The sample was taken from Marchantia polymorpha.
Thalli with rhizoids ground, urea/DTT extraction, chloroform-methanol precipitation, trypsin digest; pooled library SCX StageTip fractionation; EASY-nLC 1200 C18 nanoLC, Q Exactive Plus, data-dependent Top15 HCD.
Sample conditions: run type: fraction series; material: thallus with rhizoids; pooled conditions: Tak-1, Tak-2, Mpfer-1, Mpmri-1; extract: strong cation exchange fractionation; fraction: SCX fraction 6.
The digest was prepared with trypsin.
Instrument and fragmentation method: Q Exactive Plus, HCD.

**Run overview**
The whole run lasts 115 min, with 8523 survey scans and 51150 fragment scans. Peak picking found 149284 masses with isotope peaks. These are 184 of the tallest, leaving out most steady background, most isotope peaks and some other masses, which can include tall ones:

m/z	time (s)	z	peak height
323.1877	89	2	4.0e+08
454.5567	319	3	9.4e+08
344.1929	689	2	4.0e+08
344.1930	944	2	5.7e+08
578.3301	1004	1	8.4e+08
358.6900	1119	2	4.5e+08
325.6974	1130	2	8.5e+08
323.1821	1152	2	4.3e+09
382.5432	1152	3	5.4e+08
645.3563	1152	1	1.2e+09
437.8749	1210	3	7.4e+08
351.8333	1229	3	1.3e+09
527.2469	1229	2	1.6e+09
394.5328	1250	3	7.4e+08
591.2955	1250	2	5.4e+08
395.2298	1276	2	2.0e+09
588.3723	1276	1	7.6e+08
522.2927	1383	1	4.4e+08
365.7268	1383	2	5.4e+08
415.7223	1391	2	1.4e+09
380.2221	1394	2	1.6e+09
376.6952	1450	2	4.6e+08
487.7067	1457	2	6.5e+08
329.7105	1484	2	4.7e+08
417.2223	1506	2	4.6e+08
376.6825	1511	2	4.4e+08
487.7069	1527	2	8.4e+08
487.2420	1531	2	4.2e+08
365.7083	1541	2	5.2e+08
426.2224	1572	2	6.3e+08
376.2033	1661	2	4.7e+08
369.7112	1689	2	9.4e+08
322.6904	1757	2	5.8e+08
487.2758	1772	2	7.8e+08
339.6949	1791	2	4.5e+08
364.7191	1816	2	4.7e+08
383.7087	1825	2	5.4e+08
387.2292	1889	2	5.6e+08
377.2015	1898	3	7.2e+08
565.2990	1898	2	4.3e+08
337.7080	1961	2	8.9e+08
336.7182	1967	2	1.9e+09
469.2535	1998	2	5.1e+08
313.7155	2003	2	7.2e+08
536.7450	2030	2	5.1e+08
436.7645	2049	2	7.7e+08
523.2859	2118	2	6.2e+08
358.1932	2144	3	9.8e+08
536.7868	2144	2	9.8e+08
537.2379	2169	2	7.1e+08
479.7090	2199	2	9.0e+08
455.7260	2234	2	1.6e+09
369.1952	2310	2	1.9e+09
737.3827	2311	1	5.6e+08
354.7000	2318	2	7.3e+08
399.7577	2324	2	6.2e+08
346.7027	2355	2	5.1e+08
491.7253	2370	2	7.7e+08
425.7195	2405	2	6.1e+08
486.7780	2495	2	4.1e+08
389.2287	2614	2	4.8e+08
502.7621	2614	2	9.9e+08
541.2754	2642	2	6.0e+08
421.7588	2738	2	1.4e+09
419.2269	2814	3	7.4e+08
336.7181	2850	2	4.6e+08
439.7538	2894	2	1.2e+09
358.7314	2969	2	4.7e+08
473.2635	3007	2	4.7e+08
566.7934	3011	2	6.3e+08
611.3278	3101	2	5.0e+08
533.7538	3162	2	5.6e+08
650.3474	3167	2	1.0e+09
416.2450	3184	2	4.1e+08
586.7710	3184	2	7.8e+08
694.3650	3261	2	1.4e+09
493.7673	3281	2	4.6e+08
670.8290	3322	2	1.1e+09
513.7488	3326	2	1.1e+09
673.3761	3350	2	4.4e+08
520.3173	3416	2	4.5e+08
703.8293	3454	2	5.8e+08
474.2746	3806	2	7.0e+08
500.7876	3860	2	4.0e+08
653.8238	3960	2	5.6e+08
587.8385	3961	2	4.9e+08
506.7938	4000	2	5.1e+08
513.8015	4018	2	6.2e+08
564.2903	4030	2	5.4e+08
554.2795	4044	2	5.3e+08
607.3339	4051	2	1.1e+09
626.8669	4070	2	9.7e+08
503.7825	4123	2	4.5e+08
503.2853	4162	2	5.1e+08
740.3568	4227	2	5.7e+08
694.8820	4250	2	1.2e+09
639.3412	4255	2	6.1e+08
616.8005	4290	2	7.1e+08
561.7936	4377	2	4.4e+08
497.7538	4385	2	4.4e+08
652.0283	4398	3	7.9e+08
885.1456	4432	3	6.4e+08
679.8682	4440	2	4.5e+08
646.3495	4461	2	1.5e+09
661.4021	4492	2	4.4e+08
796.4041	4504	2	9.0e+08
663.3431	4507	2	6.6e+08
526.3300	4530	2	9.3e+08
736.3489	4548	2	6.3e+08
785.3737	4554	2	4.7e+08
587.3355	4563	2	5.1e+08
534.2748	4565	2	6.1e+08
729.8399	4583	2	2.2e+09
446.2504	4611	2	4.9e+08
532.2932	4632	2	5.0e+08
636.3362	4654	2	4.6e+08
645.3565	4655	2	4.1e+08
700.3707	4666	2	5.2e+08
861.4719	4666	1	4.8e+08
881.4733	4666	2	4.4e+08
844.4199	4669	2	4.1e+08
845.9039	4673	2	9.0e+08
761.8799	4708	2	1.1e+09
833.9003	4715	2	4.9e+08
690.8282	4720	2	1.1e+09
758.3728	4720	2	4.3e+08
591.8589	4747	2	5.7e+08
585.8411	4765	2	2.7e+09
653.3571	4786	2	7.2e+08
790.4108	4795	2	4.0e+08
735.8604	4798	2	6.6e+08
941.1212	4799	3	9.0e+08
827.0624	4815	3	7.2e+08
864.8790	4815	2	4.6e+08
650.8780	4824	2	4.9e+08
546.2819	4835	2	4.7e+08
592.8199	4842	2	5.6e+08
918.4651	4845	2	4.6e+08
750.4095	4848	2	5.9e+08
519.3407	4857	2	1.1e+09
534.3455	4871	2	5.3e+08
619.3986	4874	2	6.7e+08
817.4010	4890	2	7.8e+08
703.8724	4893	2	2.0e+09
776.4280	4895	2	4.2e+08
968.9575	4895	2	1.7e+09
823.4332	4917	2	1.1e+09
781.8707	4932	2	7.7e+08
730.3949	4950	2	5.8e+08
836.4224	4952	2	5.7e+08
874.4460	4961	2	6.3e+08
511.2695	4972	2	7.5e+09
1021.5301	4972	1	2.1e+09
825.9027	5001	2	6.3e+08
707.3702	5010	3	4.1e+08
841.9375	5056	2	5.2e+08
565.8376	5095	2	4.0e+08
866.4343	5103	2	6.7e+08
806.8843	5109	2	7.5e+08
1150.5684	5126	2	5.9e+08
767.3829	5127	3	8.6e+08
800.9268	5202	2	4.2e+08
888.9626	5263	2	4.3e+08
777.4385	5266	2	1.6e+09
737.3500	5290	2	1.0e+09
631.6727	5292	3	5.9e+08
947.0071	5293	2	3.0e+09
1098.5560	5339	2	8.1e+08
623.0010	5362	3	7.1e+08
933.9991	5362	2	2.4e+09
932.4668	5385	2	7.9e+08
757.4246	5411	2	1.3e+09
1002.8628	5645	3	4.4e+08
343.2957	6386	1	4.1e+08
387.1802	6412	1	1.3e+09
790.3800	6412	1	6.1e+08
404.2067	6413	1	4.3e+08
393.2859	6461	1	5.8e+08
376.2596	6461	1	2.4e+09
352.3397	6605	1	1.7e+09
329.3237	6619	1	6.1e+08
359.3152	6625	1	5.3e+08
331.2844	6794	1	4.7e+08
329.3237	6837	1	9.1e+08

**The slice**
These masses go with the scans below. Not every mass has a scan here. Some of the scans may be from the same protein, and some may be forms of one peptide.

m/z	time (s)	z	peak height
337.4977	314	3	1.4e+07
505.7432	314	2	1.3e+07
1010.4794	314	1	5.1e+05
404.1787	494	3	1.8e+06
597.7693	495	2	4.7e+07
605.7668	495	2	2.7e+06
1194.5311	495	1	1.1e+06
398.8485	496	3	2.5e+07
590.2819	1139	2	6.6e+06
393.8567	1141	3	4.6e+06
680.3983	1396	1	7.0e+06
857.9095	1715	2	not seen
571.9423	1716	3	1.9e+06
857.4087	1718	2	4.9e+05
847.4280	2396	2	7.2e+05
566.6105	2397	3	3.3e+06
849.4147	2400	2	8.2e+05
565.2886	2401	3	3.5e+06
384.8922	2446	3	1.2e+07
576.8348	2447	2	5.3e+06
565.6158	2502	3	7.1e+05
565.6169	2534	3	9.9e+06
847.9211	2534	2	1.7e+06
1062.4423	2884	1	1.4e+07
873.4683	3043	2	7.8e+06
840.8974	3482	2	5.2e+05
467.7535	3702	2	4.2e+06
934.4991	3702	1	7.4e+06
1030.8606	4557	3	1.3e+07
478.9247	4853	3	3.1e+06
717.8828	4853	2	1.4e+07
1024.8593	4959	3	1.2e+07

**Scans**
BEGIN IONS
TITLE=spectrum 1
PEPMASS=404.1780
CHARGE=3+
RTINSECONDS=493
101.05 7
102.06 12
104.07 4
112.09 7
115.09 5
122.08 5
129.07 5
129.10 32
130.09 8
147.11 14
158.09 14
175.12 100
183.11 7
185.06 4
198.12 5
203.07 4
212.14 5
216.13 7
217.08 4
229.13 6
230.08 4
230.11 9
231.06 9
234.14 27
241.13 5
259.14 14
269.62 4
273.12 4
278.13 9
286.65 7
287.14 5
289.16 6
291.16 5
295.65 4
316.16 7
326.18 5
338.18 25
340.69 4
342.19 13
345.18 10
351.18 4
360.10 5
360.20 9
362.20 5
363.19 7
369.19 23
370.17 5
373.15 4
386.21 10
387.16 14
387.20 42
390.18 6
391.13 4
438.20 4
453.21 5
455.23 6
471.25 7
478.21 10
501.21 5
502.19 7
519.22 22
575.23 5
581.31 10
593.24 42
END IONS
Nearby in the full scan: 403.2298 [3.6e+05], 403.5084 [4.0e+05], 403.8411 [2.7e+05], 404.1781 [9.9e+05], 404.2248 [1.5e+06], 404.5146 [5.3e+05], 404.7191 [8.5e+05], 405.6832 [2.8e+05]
Proposed peptides:
1. KM[Oxidation]NEVDDESK | good, 90%
What each peak is: immonium E (102.06), y1-H2O (129.10), y1-NH3 (130.09), y1 (147.11), b2-CH4SO (212.14), y2-H2O (216.13), y2 (234.14), b3-CH4SO (326.18), y3-H2O (345.18), int DDE (360.10), y3 (363.19), b3-NH3 (373.15), b3 (390.18), int M[Oxidation]NE (391.13), b4-CH4SO (455.23), y4 (478.21), b4-H2O (501.21), b4-NH3 (502.19), b4 (519.22), y5-H2O (575.23), y5 (593.24)

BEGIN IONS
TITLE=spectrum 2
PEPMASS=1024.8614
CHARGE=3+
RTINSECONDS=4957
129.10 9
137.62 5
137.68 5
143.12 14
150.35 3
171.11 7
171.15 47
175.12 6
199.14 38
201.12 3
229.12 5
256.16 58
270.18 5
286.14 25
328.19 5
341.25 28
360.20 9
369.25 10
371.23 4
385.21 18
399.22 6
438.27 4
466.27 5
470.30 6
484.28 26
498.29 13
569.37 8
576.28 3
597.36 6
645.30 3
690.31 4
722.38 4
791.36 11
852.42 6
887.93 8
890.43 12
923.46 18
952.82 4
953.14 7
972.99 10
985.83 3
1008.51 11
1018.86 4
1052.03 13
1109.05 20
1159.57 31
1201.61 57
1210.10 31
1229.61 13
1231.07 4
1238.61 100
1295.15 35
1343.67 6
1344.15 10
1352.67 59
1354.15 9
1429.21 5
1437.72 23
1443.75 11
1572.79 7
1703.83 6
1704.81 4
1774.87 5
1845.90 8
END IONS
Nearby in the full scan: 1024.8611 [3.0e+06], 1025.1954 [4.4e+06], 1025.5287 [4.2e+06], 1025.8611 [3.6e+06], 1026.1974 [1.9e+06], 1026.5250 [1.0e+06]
Proposed peptides:
1. VVGIDLGTTNSAVAAMEGGKPTIVTNSEGQR | firm, 99%
What each peak is: int GI-CO (143.12), int GI (171.11), a2 (171.15), y1 (175.12), b2 (199.14), int VT (201.12), int ID (229.12), b3 (256.16), int VGI (270.18), int GID (286.14), a4 (341.25), y3 (360.20), b4 (369.25), int VGID (385.21), int GIDL (399.22), b5-H2O (466.27), b5 (484.28), a6 (569.37), b6 (597.36), y6 (690.31), y14++ (722.38), y7 (791.36), y16++ (852.42), y17++ (887.93), y8 (890.43), y18++ (923.46), y19++ (972.99), y20++ (1008.51), parent-H2O+++ (1018.86), y21++ (1052.03), y22++ (1109.05), y23++ (1159.57), y11 (1201.61), y24++ (1210.10), y25-H2O++ (1229.61), y25++ (1238.61), y26++ (1295.15), y27-NH3++ (1344.15), y27++ (1352.67), y29-NH3++ (1429.21), y29++ (1437.72), y14 (1443.75), y15 (1572.79), y16 (1703.83), y17 (1774.87), y18 (1845.90)

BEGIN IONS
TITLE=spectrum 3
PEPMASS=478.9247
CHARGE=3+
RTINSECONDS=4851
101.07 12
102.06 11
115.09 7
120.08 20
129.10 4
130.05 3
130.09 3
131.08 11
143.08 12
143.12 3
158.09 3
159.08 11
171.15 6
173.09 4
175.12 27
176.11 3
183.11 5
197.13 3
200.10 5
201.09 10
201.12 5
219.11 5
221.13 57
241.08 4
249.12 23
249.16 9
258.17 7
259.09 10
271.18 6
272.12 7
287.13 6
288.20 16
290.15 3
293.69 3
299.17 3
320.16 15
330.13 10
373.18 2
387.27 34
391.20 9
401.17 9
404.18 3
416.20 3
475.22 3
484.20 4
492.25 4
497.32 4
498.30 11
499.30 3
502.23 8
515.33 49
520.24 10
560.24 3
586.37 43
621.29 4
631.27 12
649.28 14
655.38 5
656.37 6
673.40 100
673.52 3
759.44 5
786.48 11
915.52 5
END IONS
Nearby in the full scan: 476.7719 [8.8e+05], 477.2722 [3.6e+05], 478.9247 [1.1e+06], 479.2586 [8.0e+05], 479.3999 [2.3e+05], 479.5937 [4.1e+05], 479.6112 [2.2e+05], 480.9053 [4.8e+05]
Proposed peptides:
1. TFAAEEISAQVLR | firm, 99%
What each peak is: immonium Q (101.07), immonium E (102.06), int AA-CO (115.09), immonium F (120.08), int SA-CO (131.08), int AA (143.08), y1-NH3 (158.09), int SA (159.08), int AE-CO (173.09), y1 (175.12), int IS-H2O (183.11), int AQ (200.10), int AE (201.09), int IS (201.12), int FA (219.11), a2 (221.13), int EE-H2O (241.08), b2 (249.12), y4++ (258.17), int EE (259.09), y2-NH3 (271.18), int AAE (272.12), int SAQ (287.13), y2 (288.20), int FAA (290.15), y5++ (293.69), int AQV (299.17), b3 (320.16), int AEE (330.13), y3 (387.27), b4 (391.20), int AAEE (401.17), a5 (492.25), y4-H2O (497.32), y4-NH3 (498.30), b5-H2O (502.23), y4 (515.33), b5 (520.24), y5 (586.37), a6 (621.29), b6-H2O (631.27), b6 (649.28), y6-H2O (655.38), y6-NH3 (656.37), y6 (673.40), y7 (786.48), y8 (915.52)

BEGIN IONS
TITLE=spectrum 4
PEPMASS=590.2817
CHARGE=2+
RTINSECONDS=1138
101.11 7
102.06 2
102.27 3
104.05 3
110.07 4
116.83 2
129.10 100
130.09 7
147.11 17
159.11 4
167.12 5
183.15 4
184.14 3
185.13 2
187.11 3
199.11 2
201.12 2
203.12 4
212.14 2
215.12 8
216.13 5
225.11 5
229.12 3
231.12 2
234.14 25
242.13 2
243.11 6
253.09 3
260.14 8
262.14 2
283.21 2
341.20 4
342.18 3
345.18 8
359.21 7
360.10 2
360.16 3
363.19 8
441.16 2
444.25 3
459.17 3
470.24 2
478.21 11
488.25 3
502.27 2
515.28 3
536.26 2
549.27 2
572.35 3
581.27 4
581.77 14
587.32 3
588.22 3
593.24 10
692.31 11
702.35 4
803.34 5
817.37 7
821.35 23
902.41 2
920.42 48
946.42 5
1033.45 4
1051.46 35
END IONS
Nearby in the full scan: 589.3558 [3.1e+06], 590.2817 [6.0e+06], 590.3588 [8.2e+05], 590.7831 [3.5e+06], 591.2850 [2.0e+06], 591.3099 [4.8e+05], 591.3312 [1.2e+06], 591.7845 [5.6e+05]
Proposed peptides:
1. KMVEVDDESK | firm, 99%
What each peak is: a1 (101.11), immonium E (102.06), immonium M (104.05), y1-H2O (129.10), y1-NH3 (130.09), y1 (147.11), int VE-CO (201.12), int MV-CO (203.12), y2-H2O (216.13), int VE (229.12), int MV (231.12), y2 (234.14), b2-H2O (242.13), b2-NH3 (243.11), b2 (260.14), b3-H2O (341.20), b3-NH3 (342.18), y3-H2O (345.18), b3 (359.21), int DDE (360.10), int MVE (360.16), y3 (363.19), int EVDD (459.17), b4-H2O (470.24), y4 (478.21), b4 (488.25), parent-H2O++ (581.27), parent-NH3++ (581.77), b5 (587.32), y5 (593.24), y6 (692.31), b6 (702.35), y7-H2O (803.34), b7 (817.37), y7 (821.35), y8-H2O (902.41), y8 (920.42), b8 (946.42), b9 (1033.45), y9 (1051.46)

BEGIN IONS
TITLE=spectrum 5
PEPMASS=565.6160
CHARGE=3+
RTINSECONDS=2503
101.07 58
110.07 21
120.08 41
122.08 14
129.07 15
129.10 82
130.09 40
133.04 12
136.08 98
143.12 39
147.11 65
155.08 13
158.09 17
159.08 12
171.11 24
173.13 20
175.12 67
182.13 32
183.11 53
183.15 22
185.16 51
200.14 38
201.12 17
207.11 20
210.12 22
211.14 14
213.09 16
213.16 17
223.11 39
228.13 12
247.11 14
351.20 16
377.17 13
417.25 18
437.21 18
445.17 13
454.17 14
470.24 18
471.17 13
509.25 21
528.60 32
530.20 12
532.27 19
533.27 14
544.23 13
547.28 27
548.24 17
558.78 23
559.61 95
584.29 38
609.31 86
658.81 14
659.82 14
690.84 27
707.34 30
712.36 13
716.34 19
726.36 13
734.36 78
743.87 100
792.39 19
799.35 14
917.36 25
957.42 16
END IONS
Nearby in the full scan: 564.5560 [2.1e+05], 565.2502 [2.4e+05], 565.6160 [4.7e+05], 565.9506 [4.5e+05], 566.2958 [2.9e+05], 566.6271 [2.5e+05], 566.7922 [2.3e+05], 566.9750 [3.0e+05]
Proposed peptides:
1. QVSYTVVRDDN[Deamidated]GNVK | firm, 98%
What each peak is: a1 (101.07), y1-H2O (129.10), y1-NH3 (130.09), immonium Y (136.08), y1 (147.11), a2 (200.14), b2-H2O (210.12), b2 (228.13), y4 (417.25), y9++ (509.25), y5 (532.27), y10++ (558.78), parent-H2O+++ (559.61), y11++ (609.31), y12++ (690.84), y13++ (734.36)

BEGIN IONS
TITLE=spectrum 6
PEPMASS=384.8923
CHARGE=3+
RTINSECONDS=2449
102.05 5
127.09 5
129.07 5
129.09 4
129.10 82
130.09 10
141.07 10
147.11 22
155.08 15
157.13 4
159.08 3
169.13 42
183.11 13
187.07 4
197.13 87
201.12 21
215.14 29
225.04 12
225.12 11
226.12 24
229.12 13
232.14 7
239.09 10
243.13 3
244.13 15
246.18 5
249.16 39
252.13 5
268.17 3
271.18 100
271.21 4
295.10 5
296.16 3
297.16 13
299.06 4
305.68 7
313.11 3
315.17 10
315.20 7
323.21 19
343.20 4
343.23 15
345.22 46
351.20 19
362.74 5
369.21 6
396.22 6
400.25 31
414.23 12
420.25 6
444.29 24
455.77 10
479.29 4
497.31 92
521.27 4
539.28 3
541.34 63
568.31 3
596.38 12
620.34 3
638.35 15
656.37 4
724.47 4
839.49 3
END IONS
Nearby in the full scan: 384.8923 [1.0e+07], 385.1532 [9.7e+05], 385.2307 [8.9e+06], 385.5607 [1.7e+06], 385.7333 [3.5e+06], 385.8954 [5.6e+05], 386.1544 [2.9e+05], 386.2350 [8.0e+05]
Proposed peptides:
1. ELADKVPGPVK | firm, 99%
What each peak is: a1 (102.05), y1-H2O (129.10), y1-NH3 (130.09), y1 (147.11), a2 (215.14), b2-H2O (225.12), b2 (243.13), y2 (246.18), y5++ (249.16), int PGP (252.13), b3-H2O (296.16), int ADK (315.17), int DKV (343.20), y3 (343.23), int VPGP (351.20), y7++ (362.74), y4 (400.25), int ADKV (414.23), y8++ (420.25), y9++ (455.77), y5 (497.31), b5-H2O (539.28), y6 (596.38), b6-H2O (638.35), b6 (656.37), y7 (724.47), y8 (839.49)

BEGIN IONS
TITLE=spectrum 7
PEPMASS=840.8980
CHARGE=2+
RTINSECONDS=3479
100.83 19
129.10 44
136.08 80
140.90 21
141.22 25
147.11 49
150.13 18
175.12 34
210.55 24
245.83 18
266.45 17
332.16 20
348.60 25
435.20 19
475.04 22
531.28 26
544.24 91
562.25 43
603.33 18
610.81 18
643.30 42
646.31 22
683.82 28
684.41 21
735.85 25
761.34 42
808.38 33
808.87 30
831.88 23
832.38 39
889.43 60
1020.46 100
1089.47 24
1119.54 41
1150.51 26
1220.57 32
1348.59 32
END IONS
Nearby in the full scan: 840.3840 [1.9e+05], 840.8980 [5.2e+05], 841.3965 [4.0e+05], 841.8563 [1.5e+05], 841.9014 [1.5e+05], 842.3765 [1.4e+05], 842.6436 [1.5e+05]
Proposed peptides:
1. [Gln->pyro-Glu]-QVSYTVMKDDNGNVK | firm, 99%
What each peak is: y1-H2O (129.10), immonium Y (136.08), y1 (147.11), int TVM (332.16), y5 (531.28), b5-H2O (544.24), b5 (562.25), y11++ (610.81), b6-H2O (643.30), y6 (646.31), y12-NH3++ (683.82), y13++ (735.85), y7 (761.34), parent-H2O++ (831.88), parent-NH3++ (832.38), y8 (889.43), y9 (1020.46), y10 (1119.54), b10 (1150.51)

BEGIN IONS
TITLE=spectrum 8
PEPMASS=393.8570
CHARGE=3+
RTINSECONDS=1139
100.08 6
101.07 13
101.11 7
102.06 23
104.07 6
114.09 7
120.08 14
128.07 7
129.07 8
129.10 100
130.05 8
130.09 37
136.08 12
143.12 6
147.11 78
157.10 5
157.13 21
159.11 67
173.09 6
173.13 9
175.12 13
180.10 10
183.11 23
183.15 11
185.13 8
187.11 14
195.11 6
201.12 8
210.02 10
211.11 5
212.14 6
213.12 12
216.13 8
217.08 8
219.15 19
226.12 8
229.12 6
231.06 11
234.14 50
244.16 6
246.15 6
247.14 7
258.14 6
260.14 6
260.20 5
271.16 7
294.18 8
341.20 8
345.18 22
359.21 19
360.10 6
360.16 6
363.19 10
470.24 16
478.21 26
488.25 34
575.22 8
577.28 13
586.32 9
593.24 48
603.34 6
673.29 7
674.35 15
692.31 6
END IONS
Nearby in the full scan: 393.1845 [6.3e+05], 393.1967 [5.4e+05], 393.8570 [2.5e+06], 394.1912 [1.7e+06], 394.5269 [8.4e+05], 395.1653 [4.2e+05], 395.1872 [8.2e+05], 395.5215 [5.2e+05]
The same neutral mass as scan 4, in a different charge state and at about the same time. Shared peaks include scan 4's b3, b4, y1, y2, y3, y4, y5 and y6.
Proposed peptides:
1. KMVEVDDESK | firm, 99%
What each peak is: a1 (101.11), immonium E (102.06), y1-H2O (129.10), y1-NH3 (130.09), y1 (147.11), y3-H2O++ (173.09), y2-H2O (216.13), y2 (234.14), b2 (260.14), b3-H2O (341.20), y3-H2O (345.18), b3 (359.21), int DDE (360.10), int MVE (360.16), y3 (363.19), b4-H2O (470.24), y4 (478.21), b4 (488.25), y5-H2O (575.22), y5 (593.24), y6 (692.31)

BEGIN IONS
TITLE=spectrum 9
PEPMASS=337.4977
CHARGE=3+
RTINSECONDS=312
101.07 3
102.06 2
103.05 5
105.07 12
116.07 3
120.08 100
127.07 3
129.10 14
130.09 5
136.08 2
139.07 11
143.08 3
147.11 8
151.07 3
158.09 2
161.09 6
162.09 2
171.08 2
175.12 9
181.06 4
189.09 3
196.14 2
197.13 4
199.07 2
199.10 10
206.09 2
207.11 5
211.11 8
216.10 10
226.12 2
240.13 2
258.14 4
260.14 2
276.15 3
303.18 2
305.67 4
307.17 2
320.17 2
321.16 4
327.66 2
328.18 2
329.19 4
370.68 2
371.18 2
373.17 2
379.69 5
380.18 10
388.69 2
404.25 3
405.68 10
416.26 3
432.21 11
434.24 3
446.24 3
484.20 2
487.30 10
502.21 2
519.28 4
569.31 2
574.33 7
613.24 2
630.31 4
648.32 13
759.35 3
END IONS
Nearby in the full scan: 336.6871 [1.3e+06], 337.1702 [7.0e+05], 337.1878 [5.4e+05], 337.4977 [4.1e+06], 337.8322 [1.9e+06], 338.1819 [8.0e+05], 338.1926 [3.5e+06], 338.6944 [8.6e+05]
Proposed peptides:
1. FSQEDKEK | firm, 99%
What each peak is: immonium Q (101.07), immonium E (102.06), immonium F (120.08), y1-H2O (129.10), y1-NH3 (130.09), y1 (147.11), a2 (207.11), int SQ (216.10), y2-H2O (258.14), y4++ (260.14), y2 (276.15), int EDK (373.17), y6-H2O++ (379.69), y6-NH3++ (380.18), y6++ (388.69), y3 (404.25), y7++ (432.21), int EDKE (502.21), y4 (519.28), y5-H2O (630.31), y5 (648.32), y6-NH3 (759.35)

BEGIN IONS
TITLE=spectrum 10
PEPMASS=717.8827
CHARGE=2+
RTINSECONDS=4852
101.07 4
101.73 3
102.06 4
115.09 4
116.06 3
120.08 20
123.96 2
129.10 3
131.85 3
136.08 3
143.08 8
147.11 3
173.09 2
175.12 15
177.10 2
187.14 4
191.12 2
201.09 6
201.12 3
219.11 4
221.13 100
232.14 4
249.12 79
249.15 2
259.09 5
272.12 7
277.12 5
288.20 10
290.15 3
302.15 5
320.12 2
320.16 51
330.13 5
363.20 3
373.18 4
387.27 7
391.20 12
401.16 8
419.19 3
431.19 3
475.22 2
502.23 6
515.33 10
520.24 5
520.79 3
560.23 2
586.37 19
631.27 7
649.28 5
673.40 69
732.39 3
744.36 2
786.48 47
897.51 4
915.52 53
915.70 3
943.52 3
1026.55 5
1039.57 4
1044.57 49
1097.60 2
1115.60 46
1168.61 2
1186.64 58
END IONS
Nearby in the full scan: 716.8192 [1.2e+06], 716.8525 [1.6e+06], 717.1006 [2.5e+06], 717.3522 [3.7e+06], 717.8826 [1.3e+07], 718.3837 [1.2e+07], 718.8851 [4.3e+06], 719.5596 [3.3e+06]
The same neutral mass as scan 3, in a different charge state and at about the same time. Shared peaks include that scan's y1, y2, y3, y4, y5, y6, y7 and y8.
Proposed peptides:
1. TFAAEEISAQVLR | firm, 99%
What each peak is: immonium Q (101.07), immonium E (102.06), int AA-CO (115.09), immonium F (120.08), int AA (143.08), int AE-CO (173.09), y1 (175.12), int FA-CO (191.12), int AE (201.09), int IS (201.12), int FA (219.11), a2 (221.13), b2 (249.12), int EE (259.09), int AAE (272.12), y2 (288.20), int FAA (290.15), b3-H2O (302.15), b3 (320.16), int AEE (330.13), a4 (363.20), y3 (387.27), b4 (391.20), int AAEE (401.16), int FAAE (419.19), b5-H2O (502.23), y4 (515.33), b5 (520.24), y5 (586.37), b6-H2O (631.27), b6 (649.28), y6 (673.40), b7-H2O (744.36), y7 (786.48), y8-H2O (897.51), y8 (915.52), y9-H2O (1026.55), y9 (1044.57), y10-H2O (1097.60), y10 (1115.60), y11 (1186.64)

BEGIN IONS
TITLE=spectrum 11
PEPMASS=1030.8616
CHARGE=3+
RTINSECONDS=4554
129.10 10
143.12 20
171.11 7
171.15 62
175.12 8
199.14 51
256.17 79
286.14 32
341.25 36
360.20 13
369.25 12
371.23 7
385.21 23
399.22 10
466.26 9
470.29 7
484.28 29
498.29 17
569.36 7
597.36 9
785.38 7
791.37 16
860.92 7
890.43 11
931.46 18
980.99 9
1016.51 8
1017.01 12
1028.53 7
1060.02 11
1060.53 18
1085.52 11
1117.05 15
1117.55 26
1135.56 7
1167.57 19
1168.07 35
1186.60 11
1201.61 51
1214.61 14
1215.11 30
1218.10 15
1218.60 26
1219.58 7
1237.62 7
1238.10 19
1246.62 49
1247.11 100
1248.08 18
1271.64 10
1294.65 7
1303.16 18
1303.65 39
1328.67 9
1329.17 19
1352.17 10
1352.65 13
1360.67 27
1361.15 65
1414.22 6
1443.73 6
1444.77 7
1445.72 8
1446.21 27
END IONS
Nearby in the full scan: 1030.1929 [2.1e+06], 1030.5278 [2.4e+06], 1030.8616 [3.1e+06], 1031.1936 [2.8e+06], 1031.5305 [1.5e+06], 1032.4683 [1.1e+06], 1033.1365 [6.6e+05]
Proposed peptides:
1. VVGIDLGTTNSAVAAM[Oxidation]EGGKPTIVTNSEGQR with an M+2 precursor | firm, 98%
What each peak is: int GI-CO (143.12), int GI (171.11), a2 (171.15), y1 (175.12), b2 (199.14), b3 (256.17), int GID (286.14), a4 (341.25), y3 (360.20), b4 (369.25), int VGID (385.21), int GIDL (399.22), b5-H2O (466.26), b5 (484.28), a6 (569.36), b6 (597.36), y7 (791.37), y8 (890.43), y18++ (931.46), y19++ (980.99), y20++ (1016.51), y20++ isotope (1017.01), y21++ (1060.02), y21++ isotope (1060.53), y22++ (1117.05), y22++ isotope (1117.55), y23++ (1167.57), y23++ isotope (1168.07), y11 (1201.61), y25-CH4SO++ (1214.61), y25-CH4SO++ isotope (1215.11), y24++ (1218.10), y24++ isotope (1218.60), y25-H2O++ (1237.62), y25-NH3++ (1238.10), y25++ (1246.62), y26-NH3++ (1294.65), y26++ (1303.16), y27-CH4SO++ (1328.67), y27-CH4SO++ isotope (1329.17), y27-NH3++ (1352.17), y27++ (1360.67), y29++ (1445.72), y29++ isotope (1446.21)

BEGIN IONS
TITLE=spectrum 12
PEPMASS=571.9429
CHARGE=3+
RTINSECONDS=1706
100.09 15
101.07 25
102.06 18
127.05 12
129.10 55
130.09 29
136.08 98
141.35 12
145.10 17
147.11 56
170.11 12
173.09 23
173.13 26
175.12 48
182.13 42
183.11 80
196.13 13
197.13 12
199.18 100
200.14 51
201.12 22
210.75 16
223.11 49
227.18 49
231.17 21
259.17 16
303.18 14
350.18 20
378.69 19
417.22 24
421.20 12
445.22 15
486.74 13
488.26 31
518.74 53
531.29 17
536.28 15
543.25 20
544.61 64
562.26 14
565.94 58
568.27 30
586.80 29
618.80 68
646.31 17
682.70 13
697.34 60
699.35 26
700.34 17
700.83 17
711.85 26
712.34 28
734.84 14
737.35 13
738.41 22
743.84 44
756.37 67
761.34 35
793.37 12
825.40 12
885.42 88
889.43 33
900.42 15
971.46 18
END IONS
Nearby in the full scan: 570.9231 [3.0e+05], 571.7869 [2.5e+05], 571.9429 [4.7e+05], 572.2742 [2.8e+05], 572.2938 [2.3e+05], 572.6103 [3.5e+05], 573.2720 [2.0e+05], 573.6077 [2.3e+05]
Relative to scan 7, the neutral mass is about 33.03 Da heavier. Recurring here: that scan's y1, y5, y6, y7 and y8.
Proposed peptides:
1. QVSYTVM[Oxidation]KDDNGNVK | firm, 99%
What each peak is: a1 (101.07), y1-H2O (129.10), y1-NH3 (130.09), immonium Y (136.08), y1 (147.11), a2 (200.14), y8++ (445.22), y9-CH4SO++ (486.74), y9++ (518.74), y5 (531.29), y10-CH4SO++ (536.28), parent-H2O+++ (565.94), y10++ (568.27), y11-CH4SO++ (586.80), y11++ (618.80), y6 (646.31), y12++ (700.34), y13-CH4SO++ (711.85), y13-CH4SO++ isotope (712.34), y13-H2O++ (734.84), y13++ (743.84), y7 (761.34), y14++ (793.37), y8 (889.43)

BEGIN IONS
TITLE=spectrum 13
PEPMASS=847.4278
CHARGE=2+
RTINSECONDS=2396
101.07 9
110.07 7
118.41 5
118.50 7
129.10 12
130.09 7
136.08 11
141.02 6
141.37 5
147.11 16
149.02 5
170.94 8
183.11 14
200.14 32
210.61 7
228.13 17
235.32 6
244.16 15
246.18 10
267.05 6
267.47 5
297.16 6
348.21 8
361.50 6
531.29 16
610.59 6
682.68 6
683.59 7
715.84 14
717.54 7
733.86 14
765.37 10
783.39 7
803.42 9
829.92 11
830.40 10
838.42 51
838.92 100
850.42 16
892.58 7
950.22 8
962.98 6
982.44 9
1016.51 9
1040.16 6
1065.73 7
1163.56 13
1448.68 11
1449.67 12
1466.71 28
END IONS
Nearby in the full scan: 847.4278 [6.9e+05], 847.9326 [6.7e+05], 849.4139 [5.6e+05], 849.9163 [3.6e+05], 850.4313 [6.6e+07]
Against scan 5, this peptide measures about 0.99 Da lighter. Shared peaks include that scan's b2 and y1. Shifted by that mass, divided by the ion's charge: scan 5's y5 to 531.29, y13++ to 733.86.
Proposed peptides:
1. QVSYTVVRDDNGNVK | good, 90%
What each peak is: a1 (101.07), y1-H2O (129.10), y1-NH3 (130.09), immonium Y (136.08), y1 (147.11), a2 (200.14), b2 (228.13), y2 (246.18), b3-H2O (297.16), y5 (531.29), b13-H2O++ (715.84), y13++ (733.86), b14-H2O++ (765.37), y14++ (783.39), parent-H2O++ (838.42), parent-NH3++ (838.92), y9 (1016.51), b10 (1163.56), b13 (1448.68), y13-NH3 (1449.67), y13 (1466.71)

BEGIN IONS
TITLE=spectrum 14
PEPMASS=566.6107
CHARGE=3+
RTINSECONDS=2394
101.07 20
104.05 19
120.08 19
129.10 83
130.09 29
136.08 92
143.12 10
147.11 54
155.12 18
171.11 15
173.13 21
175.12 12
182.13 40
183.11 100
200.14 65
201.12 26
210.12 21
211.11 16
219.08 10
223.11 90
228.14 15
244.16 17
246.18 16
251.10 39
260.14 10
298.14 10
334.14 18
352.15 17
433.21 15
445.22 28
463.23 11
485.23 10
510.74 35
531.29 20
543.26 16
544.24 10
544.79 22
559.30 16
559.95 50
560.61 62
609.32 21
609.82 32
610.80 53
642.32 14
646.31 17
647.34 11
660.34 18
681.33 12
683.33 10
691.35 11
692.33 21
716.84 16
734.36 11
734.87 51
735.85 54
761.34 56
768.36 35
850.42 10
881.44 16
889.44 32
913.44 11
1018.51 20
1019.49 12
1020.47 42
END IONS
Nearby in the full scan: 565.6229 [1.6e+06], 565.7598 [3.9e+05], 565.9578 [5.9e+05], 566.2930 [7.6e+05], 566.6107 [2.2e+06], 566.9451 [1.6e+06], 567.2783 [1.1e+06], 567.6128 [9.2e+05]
Compared with scan 12, the neutral mass is about 16.00 Da lighter. Shared peaks include scan 12's y1, y5, y6, y7, y8 and y8++. Moved by the same mass, divided by the ion's charge: scan 12's y9++ to 510.74, y11++ to 610.80, y12++ to 692.33, y13++ to 735.85.
Proposed peptides:
1. QVSYTVMKDDNGNVK | firm, 99%
What each peak is: a1 (101.07), immonium M (104.05), y1-H2O (129.10), y1-NH3 (130.09), immonium Y (136.08), y1 (147.11), int TV-CO (173.13), int TV-H2O (183.11), a2 (200.14), int TV (201.12), b2-H2O (210.12), b2-NH3 (211.11), int SY-CO (223.11), b2 (228.14), y2 (246.18), int SY (251.10), int MK (260.14), b3-NH3 (298.14), int SYT-H2O (334.14), int SYT (352.15), y8++ (445.22), y9++ (510.74), y5 (531.29), parent-H2O+++ (560.61), y11++ (610.80), y6 (646.31), b6-H2O (660.34), y12-H2O++ (683.33), y12++ (692.33), y13++ (735.85), y7 (761.34), y8 (889.44), y9 (1020.47)

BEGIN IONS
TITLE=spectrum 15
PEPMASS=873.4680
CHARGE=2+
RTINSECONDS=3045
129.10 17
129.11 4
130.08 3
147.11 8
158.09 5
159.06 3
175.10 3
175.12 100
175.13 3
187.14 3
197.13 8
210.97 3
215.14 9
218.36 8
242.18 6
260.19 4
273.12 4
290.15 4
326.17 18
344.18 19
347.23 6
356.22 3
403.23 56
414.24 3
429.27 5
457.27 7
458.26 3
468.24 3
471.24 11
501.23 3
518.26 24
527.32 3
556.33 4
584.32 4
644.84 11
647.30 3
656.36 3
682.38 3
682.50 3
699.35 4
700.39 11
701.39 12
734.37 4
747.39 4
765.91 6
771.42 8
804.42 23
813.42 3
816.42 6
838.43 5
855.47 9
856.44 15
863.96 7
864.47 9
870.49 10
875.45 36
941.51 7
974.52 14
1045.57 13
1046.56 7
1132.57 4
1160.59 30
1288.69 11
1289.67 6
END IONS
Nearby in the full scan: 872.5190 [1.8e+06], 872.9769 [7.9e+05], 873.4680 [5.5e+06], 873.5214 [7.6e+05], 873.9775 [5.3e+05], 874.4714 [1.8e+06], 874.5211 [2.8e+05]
Proposed peptides:
1. LTELKDAVAGGNTQSIK with an M+1 precursor | good, 90%
What each peak is: y1-H2O (129.10), y1-NH3 (130.08), y1 (147.11), a2 (187.14), b2-H2O (197.13), b2 (215.14), y2-H2O (242.18), y2 (260.19), int GNT (273.12), b3-H2O (326.17), b3 (344.18), y3 (347.23), int KDAV (414.24), a4 (429.27), b4 (457.27), y4-NH3 (458.26), y13++ (644.84), b6-H2O (682.38), b6 (700.39), y14++ (701.39), b15-H2O++ (734.37), y7 (747.39), y15++ (765.91), b7 (771.42), y8 (804.42), parent-H2O++ (863.96), parent-NH3++ (864.47), b8 (870.49), y9 (875.45), b9 (941.51), y10 (974.52), y11 (1045.57), y12 (1160.59), y13 (1288.69)

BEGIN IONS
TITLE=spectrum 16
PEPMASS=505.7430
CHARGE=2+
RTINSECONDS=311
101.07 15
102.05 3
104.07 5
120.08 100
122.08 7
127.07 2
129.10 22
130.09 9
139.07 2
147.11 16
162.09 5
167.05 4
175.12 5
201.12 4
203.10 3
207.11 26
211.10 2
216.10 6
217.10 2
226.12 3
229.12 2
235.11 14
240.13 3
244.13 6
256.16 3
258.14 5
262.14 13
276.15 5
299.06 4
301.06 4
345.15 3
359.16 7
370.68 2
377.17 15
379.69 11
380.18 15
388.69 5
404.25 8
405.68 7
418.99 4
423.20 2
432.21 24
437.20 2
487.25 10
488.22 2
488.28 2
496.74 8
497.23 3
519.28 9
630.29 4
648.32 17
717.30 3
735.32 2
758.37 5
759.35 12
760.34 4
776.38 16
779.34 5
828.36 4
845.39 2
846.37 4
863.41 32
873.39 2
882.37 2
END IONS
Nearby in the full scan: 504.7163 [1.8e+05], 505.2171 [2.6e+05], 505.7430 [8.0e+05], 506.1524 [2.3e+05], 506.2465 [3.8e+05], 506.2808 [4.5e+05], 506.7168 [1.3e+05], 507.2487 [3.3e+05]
The same neutral mass as scan 9, in a different charge state and at about the same time. Recurring here: that scan's y1, y2, y3, y4, y5, y6++ and y7++.
Proposed peptides:
1. FSQEDKEK | firm, 99%
What each peak is: immonium Q (101.07), immonium E (102.05), immonium F (120.08), y1-H2O (129.10), y1-NH3 (130.09), y1 (147.11), a2 (207.11), int SQ (216.10), b2-H2O (217.10), b2 (235.11), int DK (244.13), y2-H2O (258.14), y2 (276.15), y6-H2O++ (379.69), y6-NH3++ (380.18), y6++ (388.69), y3 (404.25), y7-H2O++ (423.20), y7++ (432.21), parent-H2O++ (496.74), parent-NH3++ (497.23), y4 (519.28), y5 (648.32), y6-H2O (758.37), y6-NH3 (759.35), y6 (776.38), b7-H2O (846.37), y7 (863.41)

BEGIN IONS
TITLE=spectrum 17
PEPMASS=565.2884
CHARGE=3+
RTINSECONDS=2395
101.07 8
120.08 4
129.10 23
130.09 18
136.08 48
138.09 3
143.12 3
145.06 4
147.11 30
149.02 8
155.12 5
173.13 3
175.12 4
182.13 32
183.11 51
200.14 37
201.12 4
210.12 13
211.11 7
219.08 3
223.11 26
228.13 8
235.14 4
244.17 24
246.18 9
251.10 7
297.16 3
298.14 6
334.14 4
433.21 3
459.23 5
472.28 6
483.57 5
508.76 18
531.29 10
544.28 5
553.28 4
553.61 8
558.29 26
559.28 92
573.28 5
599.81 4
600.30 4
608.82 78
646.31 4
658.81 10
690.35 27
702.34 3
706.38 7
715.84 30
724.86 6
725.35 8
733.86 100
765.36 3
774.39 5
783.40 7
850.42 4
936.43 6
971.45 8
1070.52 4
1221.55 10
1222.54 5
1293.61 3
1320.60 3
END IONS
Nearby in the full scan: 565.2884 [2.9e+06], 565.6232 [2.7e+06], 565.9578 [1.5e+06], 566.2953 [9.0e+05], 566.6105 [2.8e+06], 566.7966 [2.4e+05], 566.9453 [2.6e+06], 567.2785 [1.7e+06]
Same neutral mass as scan 13, at another charge and at about the same time. Shared peaks include that scan's b2, y1, y2, y5, y13++ and y14++.
Proposed peptides:
1. QVSYTVVRDDNGNVK | firm, 99%
What each peak is: a1 (101.07), y1-H2O (129.10), y1-NH3 (130.09), immonium Y (136.08), y1 (147.11), int TV-CO (173.13), int TV-H2O (183.11), a2 (200.14), int TV (201.12), b2-H2O (210.12), b2-NH3 (211.11), int SY-CO (223.11), b2 (228.13), y2 (246.18), int SY (251.10), b3-H2O (297.16), b3-NH3 (298.14), y8++ (459.23), y9++ (508.76), y5 (531.29), y10++ (558.29), parent-H2O+++ (559.28), b10-H2O++ (573.28), y11-H2O++ (599.81), y11-NH3++ (600.30), y11++ (608.82), y6 (646.31), b12-H2O++ (658.81), y12++ (690.35), b13-H2O++ (715.84), y13-NH3++ (725.35), y13++ (733.86), b14-H2O++ (765.36), y14-H2O++ (774.39), y14++ (783.40)

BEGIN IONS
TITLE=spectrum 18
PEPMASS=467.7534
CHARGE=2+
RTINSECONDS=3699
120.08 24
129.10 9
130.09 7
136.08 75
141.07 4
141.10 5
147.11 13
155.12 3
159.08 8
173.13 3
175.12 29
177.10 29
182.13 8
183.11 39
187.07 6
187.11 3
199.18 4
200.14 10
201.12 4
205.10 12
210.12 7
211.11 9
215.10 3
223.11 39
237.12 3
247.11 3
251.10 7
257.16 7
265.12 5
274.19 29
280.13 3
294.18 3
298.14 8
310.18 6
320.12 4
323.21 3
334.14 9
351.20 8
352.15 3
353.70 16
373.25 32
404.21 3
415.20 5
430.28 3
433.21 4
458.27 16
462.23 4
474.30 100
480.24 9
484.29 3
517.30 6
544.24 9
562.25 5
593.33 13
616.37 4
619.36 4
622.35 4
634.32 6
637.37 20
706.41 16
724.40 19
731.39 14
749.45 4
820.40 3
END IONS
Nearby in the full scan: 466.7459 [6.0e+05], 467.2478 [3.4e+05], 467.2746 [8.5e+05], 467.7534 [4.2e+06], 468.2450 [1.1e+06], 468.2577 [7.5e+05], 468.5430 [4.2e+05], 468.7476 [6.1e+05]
Proposed peptides:
1. [Gln->pyro-Glu]-QVSYTVVR | firm, 99%
What each peak is: immonium Y (136.08), int TV-CO (173.13), y1 (175.12), a2 (183.11), int VS (187.11), int TV (201.12), b2 (211.11), int SY-CO (223.11), int YT-CO (237.12), int YT-H2O (247.11), int SY (251.10), y2-NH3 (257.16), int YT (265.12), y2 (274.19), b3-H2O (280.13), b3 (298.14), y5-H2O++ (310.18), int SYT-H2O (334.14), int SYT (352.15), y6-H2O++ (353.70), y3 (373.25), y4 (474.30), b5-H2O (544.24), b5 (562.25), y5-H2O (619.36), y5 (637.37), y6 (724.40)

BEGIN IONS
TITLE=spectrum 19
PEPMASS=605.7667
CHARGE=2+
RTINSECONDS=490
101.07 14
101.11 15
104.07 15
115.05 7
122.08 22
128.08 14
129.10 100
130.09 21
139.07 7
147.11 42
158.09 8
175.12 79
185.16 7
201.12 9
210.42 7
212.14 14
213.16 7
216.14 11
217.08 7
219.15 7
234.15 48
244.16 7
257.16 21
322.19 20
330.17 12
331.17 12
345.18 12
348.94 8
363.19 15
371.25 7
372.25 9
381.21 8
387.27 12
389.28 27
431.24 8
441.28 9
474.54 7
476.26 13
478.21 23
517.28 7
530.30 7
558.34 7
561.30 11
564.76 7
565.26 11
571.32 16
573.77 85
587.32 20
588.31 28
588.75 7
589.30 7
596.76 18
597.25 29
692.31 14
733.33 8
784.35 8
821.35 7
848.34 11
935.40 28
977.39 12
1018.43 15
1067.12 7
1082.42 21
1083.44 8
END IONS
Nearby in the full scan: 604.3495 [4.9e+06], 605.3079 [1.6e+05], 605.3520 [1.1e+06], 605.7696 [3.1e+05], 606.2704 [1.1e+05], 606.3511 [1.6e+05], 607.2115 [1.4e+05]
Same neutral mass as scan 1, at another charge and at about the same time. The peaks in common include scan 1's y1, y2, y3 and y4.
Proposed peptides:
1. KM[Oxidation]NEVDDESK | firm, 99%
What each peak is: a1 (101.11), y1-H2O (129.10), y1-NH3 (130.09), y1 (147.11), b2-CH4SO (212.14), y2-H2O (216.14), y2 (234.15), y3-H2O (345.18), y3 (363.19), y4 (478.21), parent-CH4SO++ (573.77), parent-H2O++ (596.76), parent-NH3++ (597.25), y6 (692.31), b6 (733.33), b7-CH4SO (784.35), y7 (821.35), b7 (848.34), y8 (935.40), b8 (977.39), y9-CH4SO (1018.43), y9 (1082.42)

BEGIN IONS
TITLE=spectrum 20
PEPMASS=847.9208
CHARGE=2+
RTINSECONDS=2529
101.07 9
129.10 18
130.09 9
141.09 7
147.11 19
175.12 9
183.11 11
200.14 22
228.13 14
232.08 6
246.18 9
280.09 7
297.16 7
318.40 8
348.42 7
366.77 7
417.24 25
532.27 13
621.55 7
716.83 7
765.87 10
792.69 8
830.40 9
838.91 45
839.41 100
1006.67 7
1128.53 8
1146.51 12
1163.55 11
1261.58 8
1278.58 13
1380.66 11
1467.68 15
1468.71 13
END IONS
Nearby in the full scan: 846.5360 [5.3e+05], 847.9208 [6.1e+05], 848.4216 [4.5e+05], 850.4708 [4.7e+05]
The same neutral mass as scan 5, at another charge and at about the same time. Shared peaks include that scan's b2, y1, y4 and y5.
Proposed peptides:
1. QVSYTVVRDDN[Deamidated]GNVK | good, 90%
What each peak is: a1 (101.07), y1-H2O (129.10), y1-NH3 (130.09), y1 (147.11), a2 (200.14), b2 (228.13), y2 (246.18), b3-H2O (297.16), y4 (417.24), y5 (532.27), b13-NH3++ (716.83), b14-H2O++ (765.87), parent-H2O++ (838.91), parent-NH3++ (839.41), b10 (1163.55), b11-NH3 (1261.58), b11 (1278.58), y12 (1380.66)

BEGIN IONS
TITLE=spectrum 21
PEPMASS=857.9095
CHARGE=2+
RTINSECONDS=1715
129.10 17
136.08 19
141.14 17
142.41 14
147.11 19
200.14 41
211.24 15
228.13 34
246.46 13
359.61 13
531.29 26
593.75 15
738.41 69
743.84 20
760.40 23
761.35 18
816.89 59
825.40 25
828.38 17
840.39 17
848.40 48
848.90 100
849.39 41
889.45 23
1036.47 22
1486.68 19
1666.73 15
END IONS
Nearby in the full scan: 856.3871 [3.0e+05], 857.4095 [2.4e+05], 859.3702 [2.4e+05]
Proposed peptides:
1. QVSYTVM[Oxidation]KDDNGNVK with an M+1 precursor | good, 90%
What each peak is: y1-H2O (129.10), immonium Y (136.08), y1 (147.11), a2 (200.14), b2 (228.13), y5 (531.29), y13++ (743.84), y7 (761.35), parent-H2O++ (848.40), parent-NH3++ (848.90), y8 (889.45), y9 (1036.47), y13 (1486.68)

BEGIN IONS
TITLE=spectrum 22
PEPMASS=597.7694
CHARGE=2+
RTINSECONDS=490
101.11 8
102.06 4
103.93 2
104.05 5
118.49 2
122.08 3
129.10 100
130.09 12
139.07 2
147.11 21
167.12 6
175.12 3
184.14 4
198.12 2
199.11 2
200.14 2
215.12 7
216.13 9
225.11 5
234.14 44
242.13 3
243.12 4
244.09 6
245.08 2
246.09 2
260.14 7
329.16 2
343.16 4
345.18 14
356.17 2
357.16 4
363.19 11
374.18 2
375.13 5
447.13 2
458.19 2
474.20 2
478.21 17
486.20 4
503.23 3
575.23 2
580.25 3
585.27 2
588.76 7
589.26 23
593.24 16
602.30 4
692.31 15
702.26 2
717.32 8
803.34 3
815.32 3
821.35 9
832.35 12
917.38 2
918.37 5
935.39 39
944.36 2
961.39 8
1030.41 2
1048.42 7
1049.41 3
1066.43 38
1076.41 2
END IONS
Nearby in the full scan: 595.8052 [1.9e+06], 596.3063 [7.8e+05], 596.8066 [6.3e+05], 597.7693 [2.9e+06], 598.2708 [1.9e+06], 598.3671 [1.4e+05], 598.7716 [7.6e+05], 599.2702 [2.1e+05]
Relative to scan 1, the neutral mass is about 15.99 Da lighter. The peaks in common include that scan's y1, y2, y3, y4 and y5. Shifted by that mass: scan 1's b3 to 374.18, b4 to 503.23.
Proposed peptides:
1. KMNEVDDESK | firm, 99%
What each peak is: a1 (101.11), immonium E (102.06), immonium M (104.05), y1-H2O (129.10), y1-NH3 (130.09), y1 (147.11), y2-H2O (216.13), y2 (234.14), b2-H2O (242.13), b2-NH3 (243.12), int NE (244.09), int DE (245.08), int MN (246.09), b2 (260.14), int NEV (343.16), y3-H2O (345.18), b3-H2O (356.17), b3-NH3 (357.16), y3 (363.19), b3 (374.18), int MNE (375.13), int DDES (447.13), int MNEV (474.20), y4 (478.21), b4-NH3 (486.20), b4 (503.23), y5-H2O (575.23), b5-NH3 (585.27), parent-H2O++ (588.76), parent-NH3++ (589.26), y5 (593.24), b5 (602.30), y6 (692.31), b6 (717.32), y7-H2O (803.34), b7-NH3 (815.32), y7 (821.35), b7 (832.35), y8-H2O (917.38), y8-NH3 (918.37), y8 (935.39), b8-NH3 (944.36), b8 (961.39), b9-H2O (1030.41), b9 (1048.42), y9-NH3 (1049.41), y9 (1066.43)

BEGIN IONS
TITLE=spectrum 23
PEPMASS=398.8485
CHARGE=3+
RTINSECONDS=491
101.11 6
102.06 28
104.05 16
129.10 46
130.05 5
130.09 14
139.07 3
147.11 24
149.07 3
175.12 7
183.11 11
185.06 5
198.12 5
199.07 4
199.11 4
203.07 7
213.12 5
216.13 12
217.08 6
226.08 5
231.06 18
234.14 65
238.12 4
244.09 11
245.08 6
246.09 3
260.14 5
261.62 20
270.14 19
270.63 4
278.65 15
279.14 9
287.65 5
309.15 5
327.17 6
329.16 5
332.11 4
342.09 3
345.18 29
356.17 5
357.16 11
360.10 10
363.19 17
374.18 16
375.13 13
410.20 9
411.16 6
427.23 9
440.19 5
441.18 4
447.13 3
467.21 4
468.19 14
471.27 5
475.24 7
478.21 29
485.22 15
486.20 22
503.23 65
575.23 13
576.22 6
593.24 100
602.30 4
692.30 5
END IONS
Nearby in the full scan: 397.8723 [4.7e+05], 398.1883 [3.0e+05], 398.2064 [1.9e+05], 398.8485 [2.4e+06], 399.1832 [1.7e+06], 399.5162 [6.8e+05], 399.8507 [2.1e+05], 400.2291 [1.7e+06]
Same neutral mass as scan 22, at another charge and at about the same time. Shared peaks include that scan's b4, b5, y1, y2, y3, y4, y5 and y6.
Proposed peptides:
1. KMNEVDDESK | firm, 99%
What each peak is: a1 (101.11), immonium E (102.06), immonium M (104.05), y1-H2O (129.10), y1-NH3 (130.09), y1 (147.11), int ES-H2O (199.07), int DD-CO (203.07), y2-H2O (216.13), int ES (217.08), int NE-H2O (226.08), int DD (231.06), y2 (234.14), int NE (244.09), int DE (245.08), int MN (246.09), b2 (260.14), int DES (332.11), int DDE-H2O (342.09), y3-H2O (345.18), b3-H2O (356.17), b3-NH3 (357.16), int DDE (360.10), y3 (363.19), b3 (374.18), int MNE (375.13), int DDES (447.13), a4 (475.24), y4 (478.21), b4-H2O (485.22), b4-NH3 (486.20), b4 (503.23), y5-H2O (575.23), y5-NH3 (576.22), y5 (593.24), b5 (602.30), y6 (692.30)

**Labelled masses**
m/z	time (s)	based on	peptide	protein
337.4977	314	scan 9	FSQEDKEK	a variant or close relative of Uncharacterized protein (A0A176WKT2)
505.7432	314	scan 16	FSQEDKEK	a variant or close relative of Uncharacterized protein (A0A176WKT2)
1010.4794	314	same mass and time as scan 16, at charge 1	FSQEDKEK	a variant or close relative of Uncharacterized protein (A0A176WKT2)
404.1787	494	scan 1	KM[Oxidation]NEVDDESK	Uncharacterized protein (A0A176WKT2)
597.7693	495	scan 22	KMNEVDDESK	Uncharacterized protein (A0A176WKT2)
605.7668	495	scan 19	KM[Oxidation]NEVDDESK	Uncharacterized protein (A0A176WKT2)
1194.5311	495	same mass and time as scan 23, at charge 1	KMNEVDDESK	Uncharacterized protein (A0A176WKT2)
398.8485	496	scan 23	KMNEVDDESK	Uncharacterized protein (A0A176WKT2)
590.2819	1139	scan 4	KMVEVDDESK	a variant or close relative of Uncharacterized protein (A0A176WKT2)
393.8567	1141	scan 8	KMVEVDDESK	a variant or close relative of Uncharacterized protein (A0A176WKT2)
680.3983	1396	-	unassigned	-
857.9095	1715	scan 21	QVSYTVM[Oxidation]KDDNGNVK with an M+1 precursor	a variant or close relative of Uncharacterized protein (A0A176WKT2)
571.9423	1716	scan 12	QVSYTVM[Oxidation]KDDNGNVK	a variant or close relative of Uncharacterized protein (A0A176WKT2)
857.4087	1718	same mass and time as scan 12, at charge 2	QVSYTVM[Oxidation]KDDNGNVK	a variant or close relative of Uncharacterized protein (A0A176WKT2)
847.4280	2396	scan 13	QVSYTVVRDDNGNVK	Uncharacterized protein (A0A176WKT2)
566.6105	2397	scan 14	QVSYTVMKDDNGNVK	a variant or close relative of Uncharacterized protein (A0A176WKT2)
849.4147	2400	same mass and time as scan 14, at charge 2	QVSYTVMKDDNGNVK	a variant or close relative of Uncharacterized protein (A0A176WKT2)
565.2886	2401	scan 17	QVSYTVVRDDNGNVK	Uncharacterized protein (A0A176WKT2)
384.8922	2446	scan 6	ELADKVPGPVK	a variant or close relative of Uncharacterized protein (A0A176WKT2)
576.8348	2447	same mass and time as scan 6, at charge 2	ELADKVPGPVK	a variant or close relative of Uncharacterized protein (A0A176WKT2)
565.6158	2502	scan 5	QVSYTVVRDDN[Deamidated]GNVK	Uncharacterized protein (A0A176WKT2)
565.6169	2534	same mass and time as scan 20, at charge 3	QVSYTVVRDDN[Deamidated]GNVK	Uncharacterized protein (A0A176WKT2)
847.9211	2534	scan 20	QVSYTVVRDDN[Deamidated]GNVK	Uncharacterized protein (A0A176WKT2)
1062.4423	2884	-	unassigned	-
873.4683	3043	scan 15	LTELKDAVAGGNTQSIK with an M+1 precursor	a variant or close relative of Uncharacterized protein (A0A176WKT2)
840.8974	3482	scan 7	[Gln->pyro-Glu]-QVSYTVMKDDNGNVK	a variant or close relative of Uncharacterized protein (A0A176WKT2)
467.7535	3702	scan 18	[Gln->pyro-Glu]-QVSYTVVR	Uncharacterized protein (A0A176WKT2)
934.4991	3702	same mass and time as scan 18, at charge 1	[Gln->pyro-Glu]-QVSYTVVR	Uncharacterized protein (A0A176WKT2)
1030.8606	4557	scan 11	VVGIDLGTTNSAVAAM[Oxidation]EGGKPTIVTNSEGQR with an M+2 precursor	Uncharacterized protein (A0A176WKT2)
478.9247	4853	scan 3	TFAAEEISAQVLR	a variant or close relative of Uncharacterized protein (A0A176WKT2)
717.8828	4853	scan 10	TFAAEEISAQVLR	a variant or close relative of Uncharacterized protein (A0A176WKT2)
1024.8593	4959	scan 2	VVGIDLGTTNSAVAAMEGGKPTIVTNSEGQR	Uncharacterized protein (A0A176WKT2)

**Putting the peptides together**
- Scans 1, 2, 3, 4, 5, 6, 7, 8, 9, 10, 11, 12, 13, 14, 15, 16, 17, 18, 19, 20, 21, 22 and 23: 10 peptides of Uncharacterized protein (AXG93_1409s1230, A0A176WKT2) or of its close relatives.